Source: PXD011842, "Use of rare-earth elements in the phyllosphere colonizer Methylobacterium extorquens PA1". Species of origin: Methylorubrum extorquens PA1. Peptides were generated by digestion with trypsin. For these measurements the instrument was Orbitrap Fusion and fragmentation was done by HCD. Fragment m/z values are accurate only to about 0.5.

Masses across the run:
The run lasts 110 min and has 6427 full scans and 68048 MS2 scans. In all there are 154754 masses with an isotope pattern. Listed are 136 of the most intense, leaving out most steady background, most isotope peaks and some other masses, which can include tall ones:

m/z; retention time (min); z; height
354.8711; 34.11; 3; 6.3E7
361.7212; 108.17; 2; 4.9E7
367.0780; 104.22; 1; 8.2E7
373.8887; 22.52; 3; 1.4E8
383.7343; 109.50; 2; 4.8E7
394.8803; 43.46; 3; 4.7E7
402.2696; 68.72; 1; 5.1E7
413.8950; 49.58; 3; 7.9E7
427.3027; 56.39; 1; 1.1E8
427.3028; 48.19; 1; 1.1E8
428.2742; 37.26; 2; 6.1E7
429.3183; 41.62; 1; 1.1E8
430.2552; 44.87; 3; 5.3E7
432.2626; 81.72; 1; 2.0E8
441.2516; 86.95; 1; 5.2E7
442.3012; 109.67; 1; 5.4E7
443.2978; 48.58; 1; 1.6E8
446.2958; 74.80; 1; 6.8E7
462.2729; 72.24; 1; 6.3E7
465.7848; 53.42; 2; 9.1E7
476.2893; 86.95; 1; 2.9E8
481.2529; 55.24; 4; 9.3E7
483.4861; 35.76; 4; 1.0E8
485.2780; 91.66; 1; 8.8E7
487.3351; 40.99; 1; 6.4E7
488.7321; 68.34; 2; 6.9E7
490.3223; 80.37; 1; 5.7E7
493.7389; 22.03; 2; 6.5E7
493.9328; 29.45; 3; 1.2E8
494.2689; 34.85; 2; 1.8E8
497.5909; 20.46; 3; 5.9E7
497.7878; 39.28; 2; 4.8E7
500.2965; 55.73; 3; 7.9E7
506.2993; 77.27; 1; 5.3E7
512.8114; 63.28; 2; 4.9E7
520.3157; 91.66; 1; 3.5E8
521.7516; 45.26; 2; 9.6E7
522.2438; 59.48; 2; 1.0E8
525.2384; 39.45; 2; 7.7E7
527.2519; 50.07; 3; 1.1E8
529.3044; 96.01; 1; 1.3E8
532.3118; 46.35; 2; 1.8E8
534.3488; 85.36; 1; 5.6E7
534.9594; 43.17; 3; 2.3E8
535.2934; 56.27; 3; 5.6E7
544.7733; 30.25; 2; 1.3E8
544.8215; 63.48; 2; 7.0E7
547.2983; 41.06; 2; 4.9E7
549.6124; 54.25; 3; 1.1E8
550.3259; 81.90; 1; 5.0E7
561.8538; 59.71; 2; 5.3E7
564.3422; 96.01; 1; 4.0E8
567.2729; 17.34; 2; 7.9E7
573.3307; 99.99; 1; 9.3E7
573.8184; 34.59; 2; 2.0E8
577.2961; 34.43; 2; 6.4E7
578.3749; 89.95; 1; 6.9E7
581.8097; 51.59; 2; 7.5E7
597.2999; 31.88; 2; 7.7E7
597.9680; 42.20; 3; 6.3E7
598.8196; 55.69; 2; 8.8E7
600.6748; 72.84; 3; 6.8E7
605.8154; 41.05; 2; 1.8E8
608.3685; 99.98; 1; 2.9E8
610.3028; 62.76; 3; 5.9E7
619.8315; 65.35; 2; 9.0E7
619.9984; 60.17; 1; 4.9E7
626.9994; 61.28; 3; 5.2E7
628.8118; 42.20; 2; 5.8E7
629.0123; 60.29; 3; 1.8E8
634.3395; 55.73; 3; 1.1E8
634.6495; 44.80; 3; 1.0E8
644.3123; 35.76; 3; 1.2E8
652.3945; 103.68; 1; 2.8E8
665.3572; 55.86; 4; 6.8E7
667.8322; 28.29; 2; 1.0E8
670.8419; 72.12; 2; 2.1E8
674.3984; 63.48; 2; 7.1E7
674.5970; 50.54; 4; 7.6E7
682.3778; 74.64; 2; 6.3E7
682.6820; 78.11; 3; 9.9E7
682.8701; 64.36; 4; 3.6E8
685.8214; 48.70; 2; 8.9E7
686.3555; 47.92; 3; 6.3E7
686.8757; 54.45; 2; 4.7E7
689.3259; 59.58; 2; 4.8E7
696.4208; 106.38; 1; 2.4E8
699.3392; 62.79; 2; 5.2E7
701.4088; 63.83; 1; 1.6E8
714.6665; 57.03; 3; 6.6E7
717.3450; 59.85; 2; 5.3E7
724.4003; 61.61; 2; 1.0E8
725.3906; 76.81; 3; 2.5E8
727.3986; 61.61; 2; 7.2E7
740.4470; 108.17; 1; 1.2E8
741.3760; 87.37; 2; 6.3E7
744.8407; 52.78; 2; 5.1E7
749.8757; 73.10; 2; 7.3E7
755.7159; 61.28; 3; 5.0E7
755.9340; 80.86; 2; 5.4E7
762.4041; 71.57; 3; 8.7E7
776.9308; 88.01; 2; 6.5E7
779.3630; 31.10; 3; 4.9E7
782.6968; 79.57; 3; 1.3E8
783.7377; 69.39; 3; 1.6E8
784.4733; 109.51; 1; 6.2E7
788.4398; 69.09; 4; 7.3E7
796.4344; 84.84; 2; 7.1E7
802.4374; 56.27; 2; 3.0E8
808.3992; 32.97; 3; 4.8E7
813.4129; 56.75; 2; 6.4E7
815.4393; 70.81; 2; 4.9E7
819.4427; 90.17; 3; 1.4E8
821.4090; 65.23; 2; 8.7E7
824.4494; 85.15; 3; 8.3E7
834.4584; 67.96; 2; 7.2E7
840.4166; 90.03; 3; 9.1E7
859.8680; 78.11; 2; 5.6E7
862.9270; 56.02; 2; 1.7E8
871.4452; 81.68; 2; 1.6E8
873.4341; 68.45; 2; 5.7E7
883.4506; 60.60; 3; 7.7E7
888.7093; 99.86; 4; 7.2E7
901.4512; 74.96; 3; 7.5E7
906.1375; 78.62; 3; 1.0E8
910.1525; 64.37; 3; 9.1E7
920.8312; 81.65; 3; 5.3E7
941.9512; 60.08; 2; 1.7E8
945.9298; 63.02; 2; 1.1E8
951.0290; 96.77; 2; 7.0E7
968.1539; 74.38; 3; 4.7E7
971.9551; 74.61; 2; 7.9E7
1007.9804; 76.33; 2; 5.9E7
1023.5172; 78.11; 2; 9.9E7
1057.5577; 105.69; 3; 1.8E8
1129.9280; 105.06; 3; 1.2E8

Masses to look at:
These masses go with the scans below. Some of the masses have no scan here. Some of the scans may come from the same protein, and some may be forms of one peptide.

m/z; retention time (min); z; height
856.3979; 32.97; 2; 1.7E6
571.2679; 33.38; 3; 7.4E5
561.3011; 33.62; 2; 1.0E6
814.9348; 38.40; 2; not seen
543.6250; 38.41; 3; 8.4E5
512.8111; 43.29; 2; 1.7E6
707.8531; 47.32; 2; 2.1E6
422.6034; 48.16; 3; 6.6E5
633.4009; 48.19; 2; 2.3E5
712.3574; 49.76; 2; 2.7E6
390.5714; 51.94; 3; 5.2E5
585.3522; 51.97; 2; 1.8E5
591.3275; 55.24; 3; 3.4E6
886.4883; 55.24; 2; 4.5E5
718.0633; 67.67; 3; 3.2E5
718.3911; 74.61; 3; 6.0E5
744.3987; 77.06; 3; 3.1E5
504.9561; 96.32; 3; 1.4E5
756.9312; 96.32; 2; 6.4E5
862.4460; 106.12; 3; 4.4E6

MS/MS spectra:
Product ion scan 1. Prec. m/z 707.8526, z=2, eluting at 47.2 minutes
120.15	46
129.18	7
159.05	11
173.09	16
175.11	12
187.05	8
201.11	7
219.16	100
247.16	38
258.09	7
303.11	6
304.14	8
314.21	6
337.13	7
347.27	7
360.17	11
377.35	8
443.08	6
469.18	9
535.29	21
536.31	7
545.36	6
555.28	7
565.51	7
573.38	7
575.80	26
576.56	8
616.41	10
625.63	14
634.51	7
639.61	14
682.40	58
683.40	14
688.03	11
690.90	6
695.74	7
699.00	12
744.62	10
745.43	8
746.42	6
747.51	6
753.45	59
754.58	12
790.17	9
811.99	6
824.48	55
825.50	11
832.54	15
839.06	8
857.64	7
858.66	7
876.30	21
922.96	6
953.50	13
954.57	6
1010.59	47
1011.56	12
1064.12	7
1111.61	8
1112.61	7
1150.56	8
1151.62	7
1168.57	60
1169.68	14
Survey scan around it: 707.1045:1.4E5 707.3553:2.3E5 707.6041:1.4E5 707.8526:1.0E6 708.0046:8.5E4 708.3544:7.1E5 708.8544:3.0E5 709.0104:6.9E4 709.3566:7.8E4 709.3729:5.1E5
Ranking:
* FVGTGEAAFSTATR, secure
Peak labels: 219.16 a2, 1168.57 y12, 753.45 y7, 682.40 y6, 824.48 y8, 1010.59 y10, 247.16 b2, 575.80 y12-H2O++, 535.29 y5, 1169.68 y12 isotope, 683.40 y6 isotope, 953.50 y9, 175.11 y1, 699.00 parent-H2O++, 1011.56 y10 isotope, 754.58 y7 isotope, 825.50 y8 isotope, 304.14 b3, 377.35 y7++ or a4, 1150.56 y12-H2O, 258.09 y2-H2O, 573.38 b6-H2O, 347.27 y3, 536.31 y5 isotope, 954.57 y9 isotope

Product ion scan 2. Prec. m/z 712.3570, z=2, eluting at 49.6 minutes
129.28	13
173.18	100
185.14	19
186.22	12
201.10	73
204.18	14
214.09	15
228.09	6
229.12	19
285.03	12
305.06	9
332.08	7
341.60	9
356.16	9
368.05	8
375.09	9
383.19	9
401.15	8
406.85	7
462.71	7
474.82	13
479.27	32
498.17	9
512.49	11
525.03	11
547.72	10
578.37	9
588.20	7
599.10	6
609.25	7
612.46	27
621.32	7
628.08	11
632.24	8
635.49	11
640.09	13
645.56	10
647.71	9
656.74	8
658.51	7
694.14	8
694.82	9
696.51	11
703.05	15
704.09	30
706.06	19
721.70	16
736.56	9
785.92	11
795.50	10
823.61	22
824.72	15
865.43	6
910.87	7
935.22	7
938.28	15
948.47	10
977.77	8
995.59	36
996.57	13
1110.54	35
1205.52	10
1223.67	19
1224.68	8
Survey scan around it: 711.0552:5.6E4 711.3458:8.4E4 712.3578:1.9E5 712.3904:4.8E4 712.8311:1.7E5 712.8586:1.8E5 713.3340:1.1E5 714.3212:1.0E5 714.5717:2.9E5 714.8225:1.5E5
Ranking:
* TVIDGDSTGVFQGK, secure
Peak labels: 173.18 a2, 201.10 b2, 995.59 y10, 1110.54 y11, 479.27 y4, 612.46 y12++, 823.61 y8, 1223.67 y12, 824.72 y8 isotope, 938.28 y9, 204.18 y2, 129.28 y1-H2O, 996.57 y10 isotope, 635.49 y6, 1205.52 y12-H2O, 578.37 y5, 736.56 y7, 1224.68 y12 isotope, 401.15 a4, 332.08 y3

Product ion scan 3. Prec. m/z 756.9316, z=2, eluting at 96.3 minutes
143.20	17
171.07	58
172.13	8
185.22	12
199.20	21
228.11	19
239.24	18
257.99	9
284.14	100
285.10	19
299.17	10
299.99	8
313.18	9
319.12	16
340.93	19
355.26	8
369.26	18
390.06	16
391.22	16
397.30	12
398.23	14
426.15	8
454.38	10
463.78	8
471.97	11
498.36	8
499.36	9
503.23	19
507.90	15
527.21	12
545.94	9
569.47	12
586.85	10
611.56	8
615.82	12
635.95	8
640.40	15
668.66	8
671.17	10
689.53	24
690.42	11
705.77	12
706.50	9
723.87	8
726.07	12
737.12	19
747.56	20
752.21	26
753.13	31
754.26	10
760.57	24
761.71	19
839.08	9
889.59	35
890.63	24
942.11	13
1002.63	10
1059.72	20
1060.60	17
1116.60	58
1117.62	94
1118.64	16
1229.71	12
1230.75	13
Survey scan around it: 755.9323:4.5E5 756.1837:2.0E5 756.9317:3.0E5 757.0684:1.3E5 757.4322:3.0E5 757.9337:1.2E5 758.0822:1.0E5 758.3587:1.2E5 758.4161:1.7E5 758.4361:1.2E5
Ranking:
* AVLIGGIEAWLASRG, secure
Peak labels: 284.14 b3, 171.07 b2, 1116.60 y11, 889.59 y8, 760.57 y7, 890.63 y8 isotope, 689.53 y6, 1059.72 y10, 503.23 y5, 369.26 a4, 1060.60 y10 isotope, 143.20 a2, 390.06 y4, 319.12 y3, 1229.71 y12, 397.30 b4, 690.42 y6 isotope, 1002.63 y9, 454.38 b5, 426.15 a5

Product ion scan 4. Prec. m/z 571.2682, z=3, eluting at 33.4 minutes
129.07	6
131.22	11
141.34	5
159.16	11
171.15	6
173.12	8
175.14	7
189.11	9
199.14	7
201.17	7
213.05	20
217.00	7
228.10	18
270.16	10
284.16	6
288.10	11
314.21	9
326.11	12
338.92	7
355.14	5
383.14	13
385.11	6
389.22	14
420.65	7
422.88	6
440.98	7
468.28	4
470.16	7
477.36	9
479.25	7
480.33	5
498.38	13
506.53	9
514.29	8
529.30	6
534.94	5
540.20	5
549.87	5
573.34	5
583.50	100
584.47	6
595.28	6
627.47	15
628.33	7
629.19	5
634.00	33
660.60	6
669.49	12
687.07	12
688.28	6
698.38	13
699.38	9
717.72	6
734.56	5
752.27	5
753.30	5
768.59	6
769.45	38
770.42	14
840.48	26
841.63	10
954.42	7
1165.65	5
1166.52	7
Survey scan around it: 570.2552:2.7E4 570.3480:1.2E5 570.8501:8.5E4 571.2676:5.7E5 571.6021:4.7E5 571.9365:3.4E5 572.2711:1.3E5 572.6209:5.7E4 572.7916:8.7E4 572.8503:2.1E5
Ranking:
* ASSEATPDLAAAEDHAR, secure
Peak labels: 583.50 y11++, 769.45 y7, 634.00 y12++, 840.48 y8, 228.10 b3-H2O or y2-H2O, 627.47 y5, 770.42 y7 isotope, 389.22 y11+++, 698.38 y6, 498.38 y4, 669.49 y13++, 159.16 b2, 131.22 a2, 841.63 y8 isotope, 314.21 y5++, 477.36 y9++, 175.14 y1, 628.33 y5 isotope, 529.30 b6-H2O, 1165.65 y11, 468.28 y9-H2O++

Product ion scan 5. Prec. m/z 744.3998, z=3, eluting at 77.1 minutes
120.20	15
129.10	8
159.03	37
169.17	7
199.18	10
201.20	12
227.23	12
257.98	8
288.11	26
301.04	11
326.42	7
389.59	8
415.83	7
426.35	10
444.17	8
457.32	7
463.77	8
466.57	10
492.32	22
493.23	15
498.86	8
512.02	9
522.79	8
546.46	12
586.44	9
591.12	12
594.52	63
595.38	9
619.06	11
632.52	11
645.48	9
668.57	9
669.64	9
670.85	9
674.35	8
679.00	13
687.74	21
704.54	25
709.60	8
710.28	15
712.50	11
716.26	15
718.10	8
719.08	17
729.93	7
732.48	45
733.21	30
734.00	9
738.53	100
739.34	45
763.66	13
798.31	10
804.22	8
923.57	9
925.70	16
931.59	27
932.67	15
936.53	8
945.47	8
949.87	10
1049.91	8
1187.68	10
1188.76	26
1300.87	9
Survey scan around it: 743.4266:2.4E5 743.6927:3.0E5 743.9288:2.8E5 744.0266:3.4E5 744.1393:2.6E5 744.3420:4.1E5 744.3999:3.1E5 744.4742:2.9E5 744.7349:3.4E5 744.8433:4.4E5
Ranking:
* RTLALIAEGFVEPADGVPGYR, secure
Peak labels: 738.53 parent-H2O+++, 931.59 y9, 492.32 y4, 925.70 b9, 932.67 y9 isotope, 120.20 imm(F), 763.66 y7, 466.57 y9++, 586.44 b11++, 668.57 b6, 1300.87 b12, 463.77 b9++, 129.10 a1

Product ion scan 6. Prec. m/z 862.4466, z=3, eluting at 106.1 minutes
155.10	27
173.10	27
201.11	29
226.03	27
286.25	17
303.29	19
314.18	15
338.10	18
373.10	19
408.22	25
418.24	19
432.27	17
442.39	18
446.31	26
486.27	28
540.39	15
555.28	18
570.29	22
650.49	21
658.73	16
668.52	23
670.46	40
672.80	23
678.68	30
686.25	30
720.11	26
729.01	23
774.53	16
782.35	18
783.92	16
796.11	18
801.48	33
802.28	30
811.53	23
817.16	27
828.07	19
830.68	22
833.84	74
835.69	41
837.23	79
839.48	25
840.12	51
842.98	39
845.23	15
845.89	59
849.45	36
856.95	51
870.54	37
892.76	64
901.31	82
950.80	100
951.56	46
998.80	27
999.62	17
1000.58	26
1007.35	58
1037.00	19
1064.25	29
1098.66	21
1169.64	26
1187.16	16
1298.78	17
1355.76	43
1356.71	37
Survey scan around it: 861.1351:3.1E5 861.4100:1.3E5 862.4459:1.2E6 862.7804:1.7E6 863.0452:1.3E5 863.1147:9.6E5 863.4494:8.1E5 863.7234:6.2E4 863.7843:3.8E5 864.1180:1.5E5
Ranking:
* ATAESLLVQAFVGEAVETVTHEGAR, secure
Peak labels: 950.80 y18++, 901.31 y17++, 837.23 y16++, 1007.35 y19++, 1355.76 y13, 670.46 y6, 870.54 y8, 1356.71 y13 isotope, 849.45 b17-H2O++, 801.48 y15++, 678.68 y13++, 173.10 b2, 155.10 b2-H2O, 1169.64 y11, 668.52 b7-H2O, 1098.66 y10, 303.29 y3, 828.07 y16-H2O++, 373.10 b4, 555.28 b6-H2O, 442.39 b5-H2O, 432.27 y4, 1298.78 y12, 286.25 y3-NH3

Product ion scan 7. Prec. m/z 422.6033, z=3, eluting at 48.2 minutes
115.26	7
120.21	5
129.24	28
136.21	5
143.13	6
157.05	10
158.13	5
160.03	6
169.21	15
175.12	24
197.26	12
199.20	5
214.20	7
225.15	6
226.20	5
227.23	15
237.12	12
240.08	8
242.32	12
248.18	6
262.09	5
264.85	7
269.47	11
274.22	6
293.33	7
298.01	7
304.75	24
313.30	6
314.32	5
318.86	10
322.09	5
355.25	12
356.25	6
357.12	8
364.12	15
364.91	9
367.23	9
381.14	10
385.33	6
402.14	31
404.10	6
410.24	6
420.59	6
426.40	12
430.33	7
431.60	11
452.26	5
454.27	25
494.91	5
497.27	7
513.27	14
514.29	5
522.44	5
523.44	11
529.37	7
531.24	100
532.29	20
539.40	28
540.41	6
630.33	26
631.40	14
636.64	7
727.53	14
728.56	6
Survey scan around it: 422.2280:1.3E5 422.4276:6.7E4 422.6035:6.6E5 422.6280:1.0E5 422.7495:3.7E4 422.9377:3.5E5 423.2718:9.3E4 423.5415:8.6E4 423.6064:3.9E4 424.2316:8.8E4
Ranking:
* LKLLAPVEQVR, secure
Peak labels: 531.24 y4, 402.14 y3, 539.40 b5, 630.33 y5, 175.12 y1, 532.29 y4 isotope, 364.12 y6++, 727.53 y6, 513.27 y4-H2O or y9++, 631.40 y5 isotope, 355.25 b3, 242.32 b2, 318.86 b6++, 157.05 y1-H2O, 214.20 a2, 728.56 y6 isotope, 540.41 b5 isotope, 225.15 b2-NH3, 274.22 y2

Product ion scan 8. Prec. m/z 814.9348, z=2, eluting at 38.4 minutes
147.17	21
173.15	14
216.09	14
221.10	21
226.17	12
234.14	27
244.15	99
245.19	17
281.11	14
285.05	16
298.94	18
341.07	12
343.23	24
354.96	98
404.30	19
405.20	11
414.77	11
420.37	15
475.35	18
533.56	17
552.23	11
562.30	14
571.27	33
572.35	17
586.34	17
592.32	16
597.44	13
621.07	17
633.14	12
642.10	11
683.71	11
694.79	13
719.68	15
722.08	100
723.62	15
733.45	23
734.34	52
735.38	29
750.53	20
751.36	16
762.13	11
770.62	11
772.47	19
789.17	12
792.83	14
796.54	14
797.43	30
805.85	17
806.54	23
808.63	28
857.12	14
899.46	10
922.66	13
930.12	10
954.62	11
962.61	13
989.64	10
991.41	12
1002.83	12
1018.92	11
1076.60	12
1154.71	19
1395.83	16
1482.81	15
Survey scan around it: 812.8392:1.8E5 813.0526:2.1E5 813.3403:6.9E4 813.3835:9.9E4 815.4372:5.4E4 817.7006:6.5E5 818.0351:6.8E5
Ranking:
* ADVTNLRSPAEAGLSK, secure
Peak labels: 722.08 y14++, 234.14 y2, 147.17 y1, 772.47 y8, 1154.71 b11, 404.30 y4, 475.35 y5, 586.34 a6 or y6-H2O, 805.85 parent-H2O++, 1395.83 b14, 1482.81 b15, 954.62 b9, 770.62 y15-H2O++ or b7

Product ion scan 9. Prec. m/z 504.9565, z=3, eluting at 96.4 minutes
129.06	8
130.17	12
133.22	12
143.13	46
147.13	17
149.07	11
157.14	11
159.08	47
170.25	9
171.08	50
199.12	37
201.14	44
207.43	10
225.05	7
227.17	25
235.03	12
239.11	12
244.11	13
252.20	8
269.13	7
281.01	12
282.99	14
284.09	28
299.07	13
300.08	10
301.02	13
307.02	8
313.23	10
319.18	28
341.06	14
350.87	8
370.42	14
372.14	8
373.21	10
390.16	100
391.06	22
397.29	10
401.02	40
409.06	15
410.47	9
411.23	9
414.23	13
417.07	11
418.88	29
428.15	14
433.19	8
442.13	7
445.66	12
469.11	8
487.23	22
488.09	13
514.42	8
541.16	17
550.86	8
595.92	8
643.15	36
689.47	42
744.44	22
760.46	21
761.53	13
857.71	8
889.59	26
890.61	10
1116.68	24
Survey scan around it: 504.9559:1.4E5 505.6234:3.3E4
The same neutral mass as scan 3, at another charge and at about the same time. The peaks in common include scan 3's b3, b4, y3, y4, y6, y7, y8 and y11.
Ranking:
* AVLIGGIEAWLASRG, secure
Peak labels: 390.16 y4, 171.08 b2, 159.08 imm(W), 143.13 a2, 689.47 y6, 199.12 b4++, 284.09 b3, 319.18 y3, 889.59 y8, 1116.68 y11, 391.06 y4 isotope, 760.46 y7, 761.53 y7 isotope, 445.66 y8++, 890.61 y8 isotope, 373.21 y4-NH3, 397.29 b4, 252.20 y5++

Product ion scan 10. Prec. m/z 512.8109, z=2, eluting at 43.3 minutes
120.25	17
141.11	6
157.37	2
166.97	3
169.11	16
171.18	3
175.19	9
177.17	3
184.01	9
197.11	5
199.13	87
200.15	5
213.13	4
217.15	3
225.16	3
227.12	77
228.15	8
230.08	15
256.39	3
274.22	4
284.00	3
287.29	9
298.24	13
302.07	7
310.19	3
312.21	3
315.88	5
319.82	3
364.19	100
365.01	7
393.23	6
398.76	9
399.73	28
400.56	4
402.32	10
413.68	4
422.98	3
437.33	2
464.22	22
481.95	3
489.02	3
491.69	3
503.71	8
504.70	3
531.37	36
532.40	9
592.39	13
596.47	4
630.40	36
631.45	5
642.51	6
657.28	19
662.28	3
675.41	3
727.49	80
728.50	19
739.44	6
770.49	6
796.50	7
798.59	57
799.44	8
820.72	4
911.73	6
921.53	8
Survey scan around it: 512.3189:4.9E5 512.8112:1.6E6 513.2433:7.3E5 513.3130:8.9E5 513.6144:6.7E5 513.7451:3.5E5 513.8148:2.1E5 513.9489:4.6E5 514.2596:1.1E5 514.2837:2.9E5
Compared with scan 7, this peptide measures about 241.18 Da lighter. The peaks in common include scan 7's y1, y2, y3, y4, y5, y6 and y6++. Shifted by that mass: scan 7's b5 to 298.24 (b3 here).
Ranking:
* LLAPVEQVR, secure
Peak labels: 364.19 y6++, 199.13 a2, 727.49 y6, 227.12 b2, 798.59 y7, 630.40 y5, 531.37 y4, 399.73 y7++, 728.50 y6 isotope, 298.24 b3, 402.32 y3, 175.19 y1, 532.40 y4 isotope, 503.71 parent-H2O++, 799.44 y7 isotope, 911.73 y8, 631.45 y5 isotope, 315.88 y5++, 274.22 y2

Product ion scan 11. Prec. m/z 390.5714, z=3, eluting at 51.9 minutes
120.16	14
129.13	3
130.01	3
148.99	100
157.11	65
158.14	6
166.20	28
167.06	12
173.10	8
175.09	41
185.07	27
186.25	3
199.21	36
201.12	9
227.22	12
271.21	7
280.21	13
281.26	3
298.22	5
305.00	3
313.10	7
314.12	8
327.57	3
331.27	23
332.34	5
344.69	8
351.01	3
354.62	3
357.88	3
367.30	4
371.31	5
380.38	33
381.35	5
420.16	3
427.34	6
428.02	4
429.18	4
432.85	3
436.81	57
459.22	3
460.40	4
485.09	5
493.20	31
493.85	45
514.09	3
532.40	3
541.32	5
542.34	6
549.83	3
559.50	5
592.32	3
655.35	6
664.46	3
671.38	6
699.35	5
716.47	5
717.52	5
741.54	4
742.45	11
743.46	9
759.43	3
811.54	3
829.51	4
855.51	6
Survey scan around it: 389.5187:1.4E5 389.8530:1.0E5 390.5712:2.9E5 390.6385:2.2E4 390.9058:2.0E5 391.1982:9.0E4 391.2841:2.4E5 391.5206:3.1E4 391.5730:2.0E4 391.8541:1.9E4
Ranking:
* ALILAELDRR, secure
Peak labels: 157.11 a2 or y1-H2O, 436.81 y7++, 175.09 y1, 380.38 y6++, 493.20 y8++, 166.20 y2++, 185.07 b2, 331.27 y2, 280.21 b3-H2O or y4++, 742.45 y6-NH3, 314.12 y2-NH3, 344.69 y5++, 298.22 b3, 549.83 y9++, 759.43 y6

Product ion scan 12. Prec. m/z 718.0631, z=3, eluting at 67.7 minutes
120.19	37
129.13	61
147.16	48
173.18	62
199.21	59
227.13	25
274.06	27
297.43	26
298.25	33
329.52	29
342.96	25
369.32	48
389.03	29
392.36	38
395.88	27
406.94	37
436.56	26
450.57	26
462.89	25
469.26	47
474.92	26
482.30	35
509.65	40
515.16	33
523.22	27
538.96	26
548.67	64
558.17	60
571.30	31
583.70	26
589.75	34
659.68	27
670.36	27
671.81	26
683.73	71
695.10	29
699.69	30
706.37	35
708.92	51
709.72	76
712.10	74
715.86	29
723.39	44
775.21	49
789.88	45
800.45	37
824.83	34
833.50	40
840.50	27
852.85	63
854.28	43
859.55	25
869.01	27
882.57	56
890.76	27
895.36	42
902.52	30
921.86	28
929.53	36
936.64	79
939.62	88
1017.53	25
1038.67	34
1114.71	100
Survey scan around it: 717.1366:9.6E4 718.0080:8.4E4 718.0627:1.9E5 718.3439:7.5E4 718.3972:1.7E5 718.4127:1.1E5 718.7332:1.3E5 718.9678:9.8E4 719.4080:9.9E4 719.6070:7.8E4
Ranking:
* KGGNGANAIVGVPEVIDTATLR, probable
Peak labels: 1114.71 y10, 939.62 b11, 712.10 parent-H2O+++, 882.57 b10 or b19++, 392.36 b9++, 1038.67 b12, 670.36 b8, 1017.53 y9

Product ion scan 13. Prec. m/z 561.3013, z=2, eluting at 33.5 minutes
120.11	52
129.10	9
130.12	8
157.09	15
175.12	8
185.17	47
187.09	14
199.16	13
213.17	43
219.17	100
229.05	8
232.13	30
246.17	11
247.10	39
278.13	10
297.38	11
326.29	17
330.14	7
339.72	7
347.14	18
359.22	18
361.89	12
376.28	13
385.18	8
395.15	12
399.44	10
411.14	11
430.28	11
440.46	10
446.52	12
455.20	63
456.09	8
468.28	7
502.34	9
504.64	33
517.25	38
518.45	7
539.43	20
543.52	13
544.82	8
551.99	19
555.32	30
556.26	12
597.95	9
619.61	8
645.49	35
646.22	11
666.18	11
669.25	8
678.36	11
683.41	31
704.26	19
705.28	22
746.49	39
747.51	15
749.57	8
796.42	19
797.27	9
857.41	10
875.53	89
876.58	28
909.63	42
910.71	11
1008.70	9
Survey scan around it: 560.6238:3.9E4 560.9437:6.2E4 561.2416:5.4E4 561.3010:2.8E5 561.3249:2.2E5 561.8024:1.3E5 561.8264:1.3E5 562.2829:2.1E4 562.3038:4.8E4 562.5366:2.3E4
Ranking:
* FVETQSALAR, secure
Peak labels: 219.17 a2, 875.53 y8, 247.10 b2, 746.49 y7, 517.25 y5, 645.49 y6, 359.22 y3, 747.51 y7 isotope, 157.09 y1-H2O, 376.28 b3, 246.17 y2, 430.28 y4, 857.41 y8-H2O, 229.05 b2-H2O or y2-NH3, 175.12 y1, 518.45 y5 isotope

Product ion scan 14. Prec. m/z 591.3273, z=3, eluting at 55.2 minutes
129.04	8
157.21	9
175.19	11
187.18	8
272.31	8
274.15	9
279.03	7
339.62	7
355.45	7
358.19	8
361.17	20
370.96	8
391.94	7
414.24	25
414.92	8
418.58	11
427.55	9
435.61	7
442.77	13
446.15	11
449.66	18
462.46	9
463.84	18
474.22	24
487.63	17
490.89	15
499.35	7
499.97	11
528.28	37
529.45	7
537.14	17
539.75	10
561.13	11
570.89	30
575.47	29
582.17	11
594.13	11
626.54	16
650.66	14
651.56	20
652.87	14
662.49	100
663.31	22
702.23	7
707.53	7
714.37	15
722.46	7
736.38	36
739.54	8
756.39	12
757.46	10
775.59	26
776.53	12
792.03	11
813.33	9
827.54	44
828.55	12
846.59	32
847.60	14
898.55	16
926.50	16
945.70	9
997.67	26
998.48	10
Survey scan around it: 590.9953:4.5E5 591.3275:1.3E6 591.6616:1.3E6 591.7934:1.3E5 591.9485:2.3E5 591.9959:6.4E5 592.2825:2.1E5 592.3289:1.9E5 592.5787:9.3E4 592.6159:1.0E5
Ranking:
* LNREGDAAVALSTLSVR, secure
Peak labels: 662.49 y6, 827.54 b8, 846.59 y8, 575.47 y5, 997.67 b10, 775.59 y7, 414.24 b8++, 663.31 y6 isotope, 361.17 y3, 463.84 b9++, 926.50 b9, 847.60 y8 isotope, 828.55 b8 isotope, 756.39 b7, 776.53 y7 isotope, 175.19 y1, 998.48 b10 isotope, 274.15 y2, 157.21 y1-H2O, 945.70 y9, 499.35 b10++

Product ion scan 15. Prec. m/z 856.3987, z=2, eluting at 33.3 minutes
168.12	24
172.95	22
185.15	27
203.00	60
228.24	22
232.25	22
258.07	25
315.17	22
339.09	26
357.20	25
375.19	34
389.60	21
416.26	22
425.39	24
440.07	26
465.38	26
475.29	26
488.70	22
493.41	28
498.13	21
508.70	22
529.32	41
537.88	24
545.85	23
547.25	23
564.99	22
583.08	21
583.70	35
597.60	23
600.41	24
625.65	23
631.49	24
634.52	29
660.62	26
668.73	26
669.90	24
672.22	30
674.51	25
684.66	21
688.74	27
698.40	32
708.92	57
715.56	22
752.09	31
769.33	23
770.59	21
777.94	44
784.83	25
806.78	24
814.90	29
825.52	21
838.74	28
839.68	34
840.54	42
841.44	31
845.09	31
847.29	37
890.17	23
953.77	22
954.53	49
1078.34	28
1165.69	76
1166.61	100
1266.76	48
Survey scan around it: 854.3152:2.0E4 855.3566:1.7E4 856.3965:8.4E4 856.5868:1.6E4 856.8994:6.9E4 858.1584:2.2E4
The same neutral mass as scan 4, in a different charge state and at about the same time. Recurring here: scan 4's y6, y8, y11 and y11++.
Ranking:
* ASSEATPDLAAAEDHAR, secure
Peak labels: 1165.69 y11, 1266.76 y12, 840.54 y8, 529.32 b6-H2O, 847.29 parent-H2O++, 583.70 y11++, 375.19 b4, 698.40 y6, 357.20 b4-H2O, 547.25 b6, 228.24 b3-H2O or y2-H2O

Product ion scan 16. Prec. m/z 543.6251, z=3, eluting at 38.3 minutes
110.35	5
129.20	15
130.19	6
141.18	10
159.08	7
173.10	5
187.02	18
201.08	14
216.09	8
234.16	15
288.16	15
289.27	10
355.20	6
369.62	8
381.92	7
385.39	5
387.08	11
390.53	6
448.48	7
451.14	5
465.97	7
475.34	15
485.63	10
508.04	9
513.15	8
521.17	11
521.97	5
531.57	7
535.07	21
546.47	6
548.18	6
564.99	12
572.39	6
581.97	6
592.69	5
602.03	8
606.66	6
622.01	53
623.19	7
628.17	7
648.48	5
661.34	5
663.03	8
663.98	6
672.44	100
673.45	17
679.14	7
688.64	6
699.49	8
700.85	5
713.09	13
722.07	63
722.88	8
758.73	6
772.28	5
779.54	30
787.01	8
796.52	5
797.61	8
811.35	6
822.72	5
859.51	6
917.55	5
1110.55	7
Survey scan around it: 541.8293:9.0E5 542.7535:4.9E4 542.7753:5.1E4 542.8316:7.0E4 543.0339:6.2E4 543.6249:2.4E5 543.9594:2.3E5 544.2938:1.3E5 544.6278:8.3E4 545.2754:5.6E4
Same neutral mass as scan 8, in a different charge state and at about the same time. The peaks in common include that scan's y2, y5, y8 and y14++.
Ranking:
* ADVTNLRSPAEAGLSK, secure
Peak labels: 672.44 y13++, 722.07 y14++, 622.01 y12++, 779.54 y15++, 187.02 b2, 475.34 y5, 129.20 y1-H2O, 234.16 y2, 713.09 y14-H2O++, 564.99 y11++, 387.08 b4 or y8++, 508.04 y10++, 513.15 b10++, 216.09 y2-H2O, 159.08 a2, 859.51 y9, 772.28 y8

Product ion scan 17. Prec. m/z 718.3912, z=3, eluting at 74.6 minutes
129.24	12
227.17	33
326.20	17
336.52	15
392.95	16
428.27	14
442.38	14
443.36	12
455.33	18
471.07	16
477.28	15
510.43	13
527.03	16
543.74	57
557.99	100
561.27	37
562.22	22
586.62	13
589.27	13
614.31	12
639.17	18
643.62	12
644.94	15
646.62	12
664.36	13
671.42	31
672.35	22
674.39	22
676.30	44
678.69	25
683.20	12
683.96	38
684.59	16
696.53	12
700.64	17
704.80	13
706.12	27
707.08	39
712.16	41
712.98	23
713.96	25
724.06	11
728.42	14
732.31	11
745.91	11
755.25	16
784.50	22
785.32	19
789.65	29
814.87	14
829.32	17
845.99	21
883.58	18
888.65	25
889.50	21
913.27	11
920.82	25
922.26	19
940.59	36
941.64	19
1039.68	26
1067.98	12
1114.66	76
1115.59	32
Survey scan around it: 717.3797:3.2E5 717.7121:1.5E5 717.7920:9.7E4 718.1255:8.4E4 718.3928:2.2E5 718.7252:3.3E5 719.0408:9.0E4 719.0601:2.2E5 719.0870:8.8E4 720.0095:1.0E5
Ranking:
* KGGN(deam)GANAIVGVPEVIDTATLR, favoured
* KGGNGAN(deam)AIVGVPEVIDTATLR, outside chance
Too few site-determining ions to place the modification firmly.
Peak labels (first sequence): 557.99 y10++, 1114.66 y10, 676.30 y6, 561.27 y5, 940.59 b11, 1115.59 y10 isotope, 671.42 b8, 789.65 y7, 1039.68 b12, 888.65 y8, 784.50 b9, 941.64 b11 isotope, 883.58 b10, 392.95 b9++, 471.07 b11++, 336.52 b8++, 442.38 y4-H2O or b10++, 683.20 b15++

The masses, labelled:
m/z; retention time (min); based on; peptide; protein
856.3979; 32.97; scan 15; ASSEATPDLAAAEDHAR; Nuclease (A0AAX3WJB1)
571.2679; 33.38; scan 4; ASSEATPDLAAAEDHAR; Nuclease (A0AAX3WJB1)
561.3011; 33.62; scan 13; FVETQSALAR; Nuclease (A0AAX3WJB1)
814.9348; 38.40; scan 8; ADVTNLRSPAEAGLSK; SufD family Fe-S cluster assembly protein (A0AAX3WF51)
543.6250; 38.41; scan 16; ADVTNLRSPAEAGLSK; SufD family Fe-S cluster assembly protein (A0AAX3WF51)
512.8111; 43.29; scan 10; LLAPVEQVR; SufD family Fe-S cluster assembly protein (A0AAX3WF51)
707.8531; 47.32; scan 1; FVGTGEAAFSTATR; SufD family Fe-S cluster assembly protein (A0AAX3WF51)
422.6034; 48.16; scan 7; LKLLAPVEQVR; SufD family Fe-S cluster assembly protein (A0AAX3WF51)
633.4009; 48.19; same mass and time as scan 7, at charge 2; LKLLAPVEQVR; SufD family Fe-S cluster assembly protein (A0AAX3WF51)
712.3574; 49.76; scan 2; TVIDGDSTGVFQGK; SufD family Fe-S cluster assembly protein (A0AAX3WF51)
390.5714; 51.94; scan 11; ALILAELDRR; Nuclease (A0AAX3WJB1)
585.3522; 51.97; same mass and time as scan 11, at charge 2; ALILAELDRR; Nuclease (A0AAX3WJB1)
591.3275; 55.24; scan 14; LNREGDAAVALSTLSVR; SufD family Fe-S cluster assembly protein (A0AAX3WF51)
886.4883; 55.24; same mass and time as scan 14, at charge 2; LNREGDAAVALSTLSVR; SufD family Fe-S cluster assembly protein (A0AAX3WF51)
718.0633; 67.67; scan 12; KGGNGANAIVGVPEVIDTATLR; Nuclease (A0AAX3WJB1)
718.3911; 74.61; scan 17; KGGN(deam)GANAIVGVPEVIDTATLR (uncertain); Nuclease (A0AAX3WJB1), if the peptide is right
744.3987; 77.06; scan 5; RTLALIAEGFVEPADGVPGYR; Nuclease (A0AAX3WJB1)
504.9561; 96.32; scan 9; AVLIGGIEAWLASRG; SufD family Fe-S cluster assembly protein (A0AAX3WF51)
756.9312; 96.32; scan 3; AVLIGGIEAWLASRG; SufD family Fe-S cluster assembly protein (A0AAX3WF51)
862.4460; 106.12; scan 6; ATAESLLVQAFVGEAVETVTHEGAR; SufD family Fe-S cluster assembly protein (A0AAX3WF51)

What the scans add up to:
- Scans 1, 2, 3, 6, 7, 8, 9, 10, 14 and 16: 8 peptides of SufD family Fe-S cluster assembly protein (KEC54_22400, A0AAX3WF51, Methylorubrum extorquens). These scans cover residues 2-17, 133-143, 177-190, 236-252, 321-334 and 401-440 of its 440 residues.
- Scans 4, 5, 11, 12, 13 and 15: 5 peptides of Nuclease (KEC54_09025, A0AAX3WJB1, Methylorubrum extorquens). These scans cover residues 32-41, 49-69, 132-141, 327-348 and 411-427 of its 436 residues. Scan 17 may belong here too.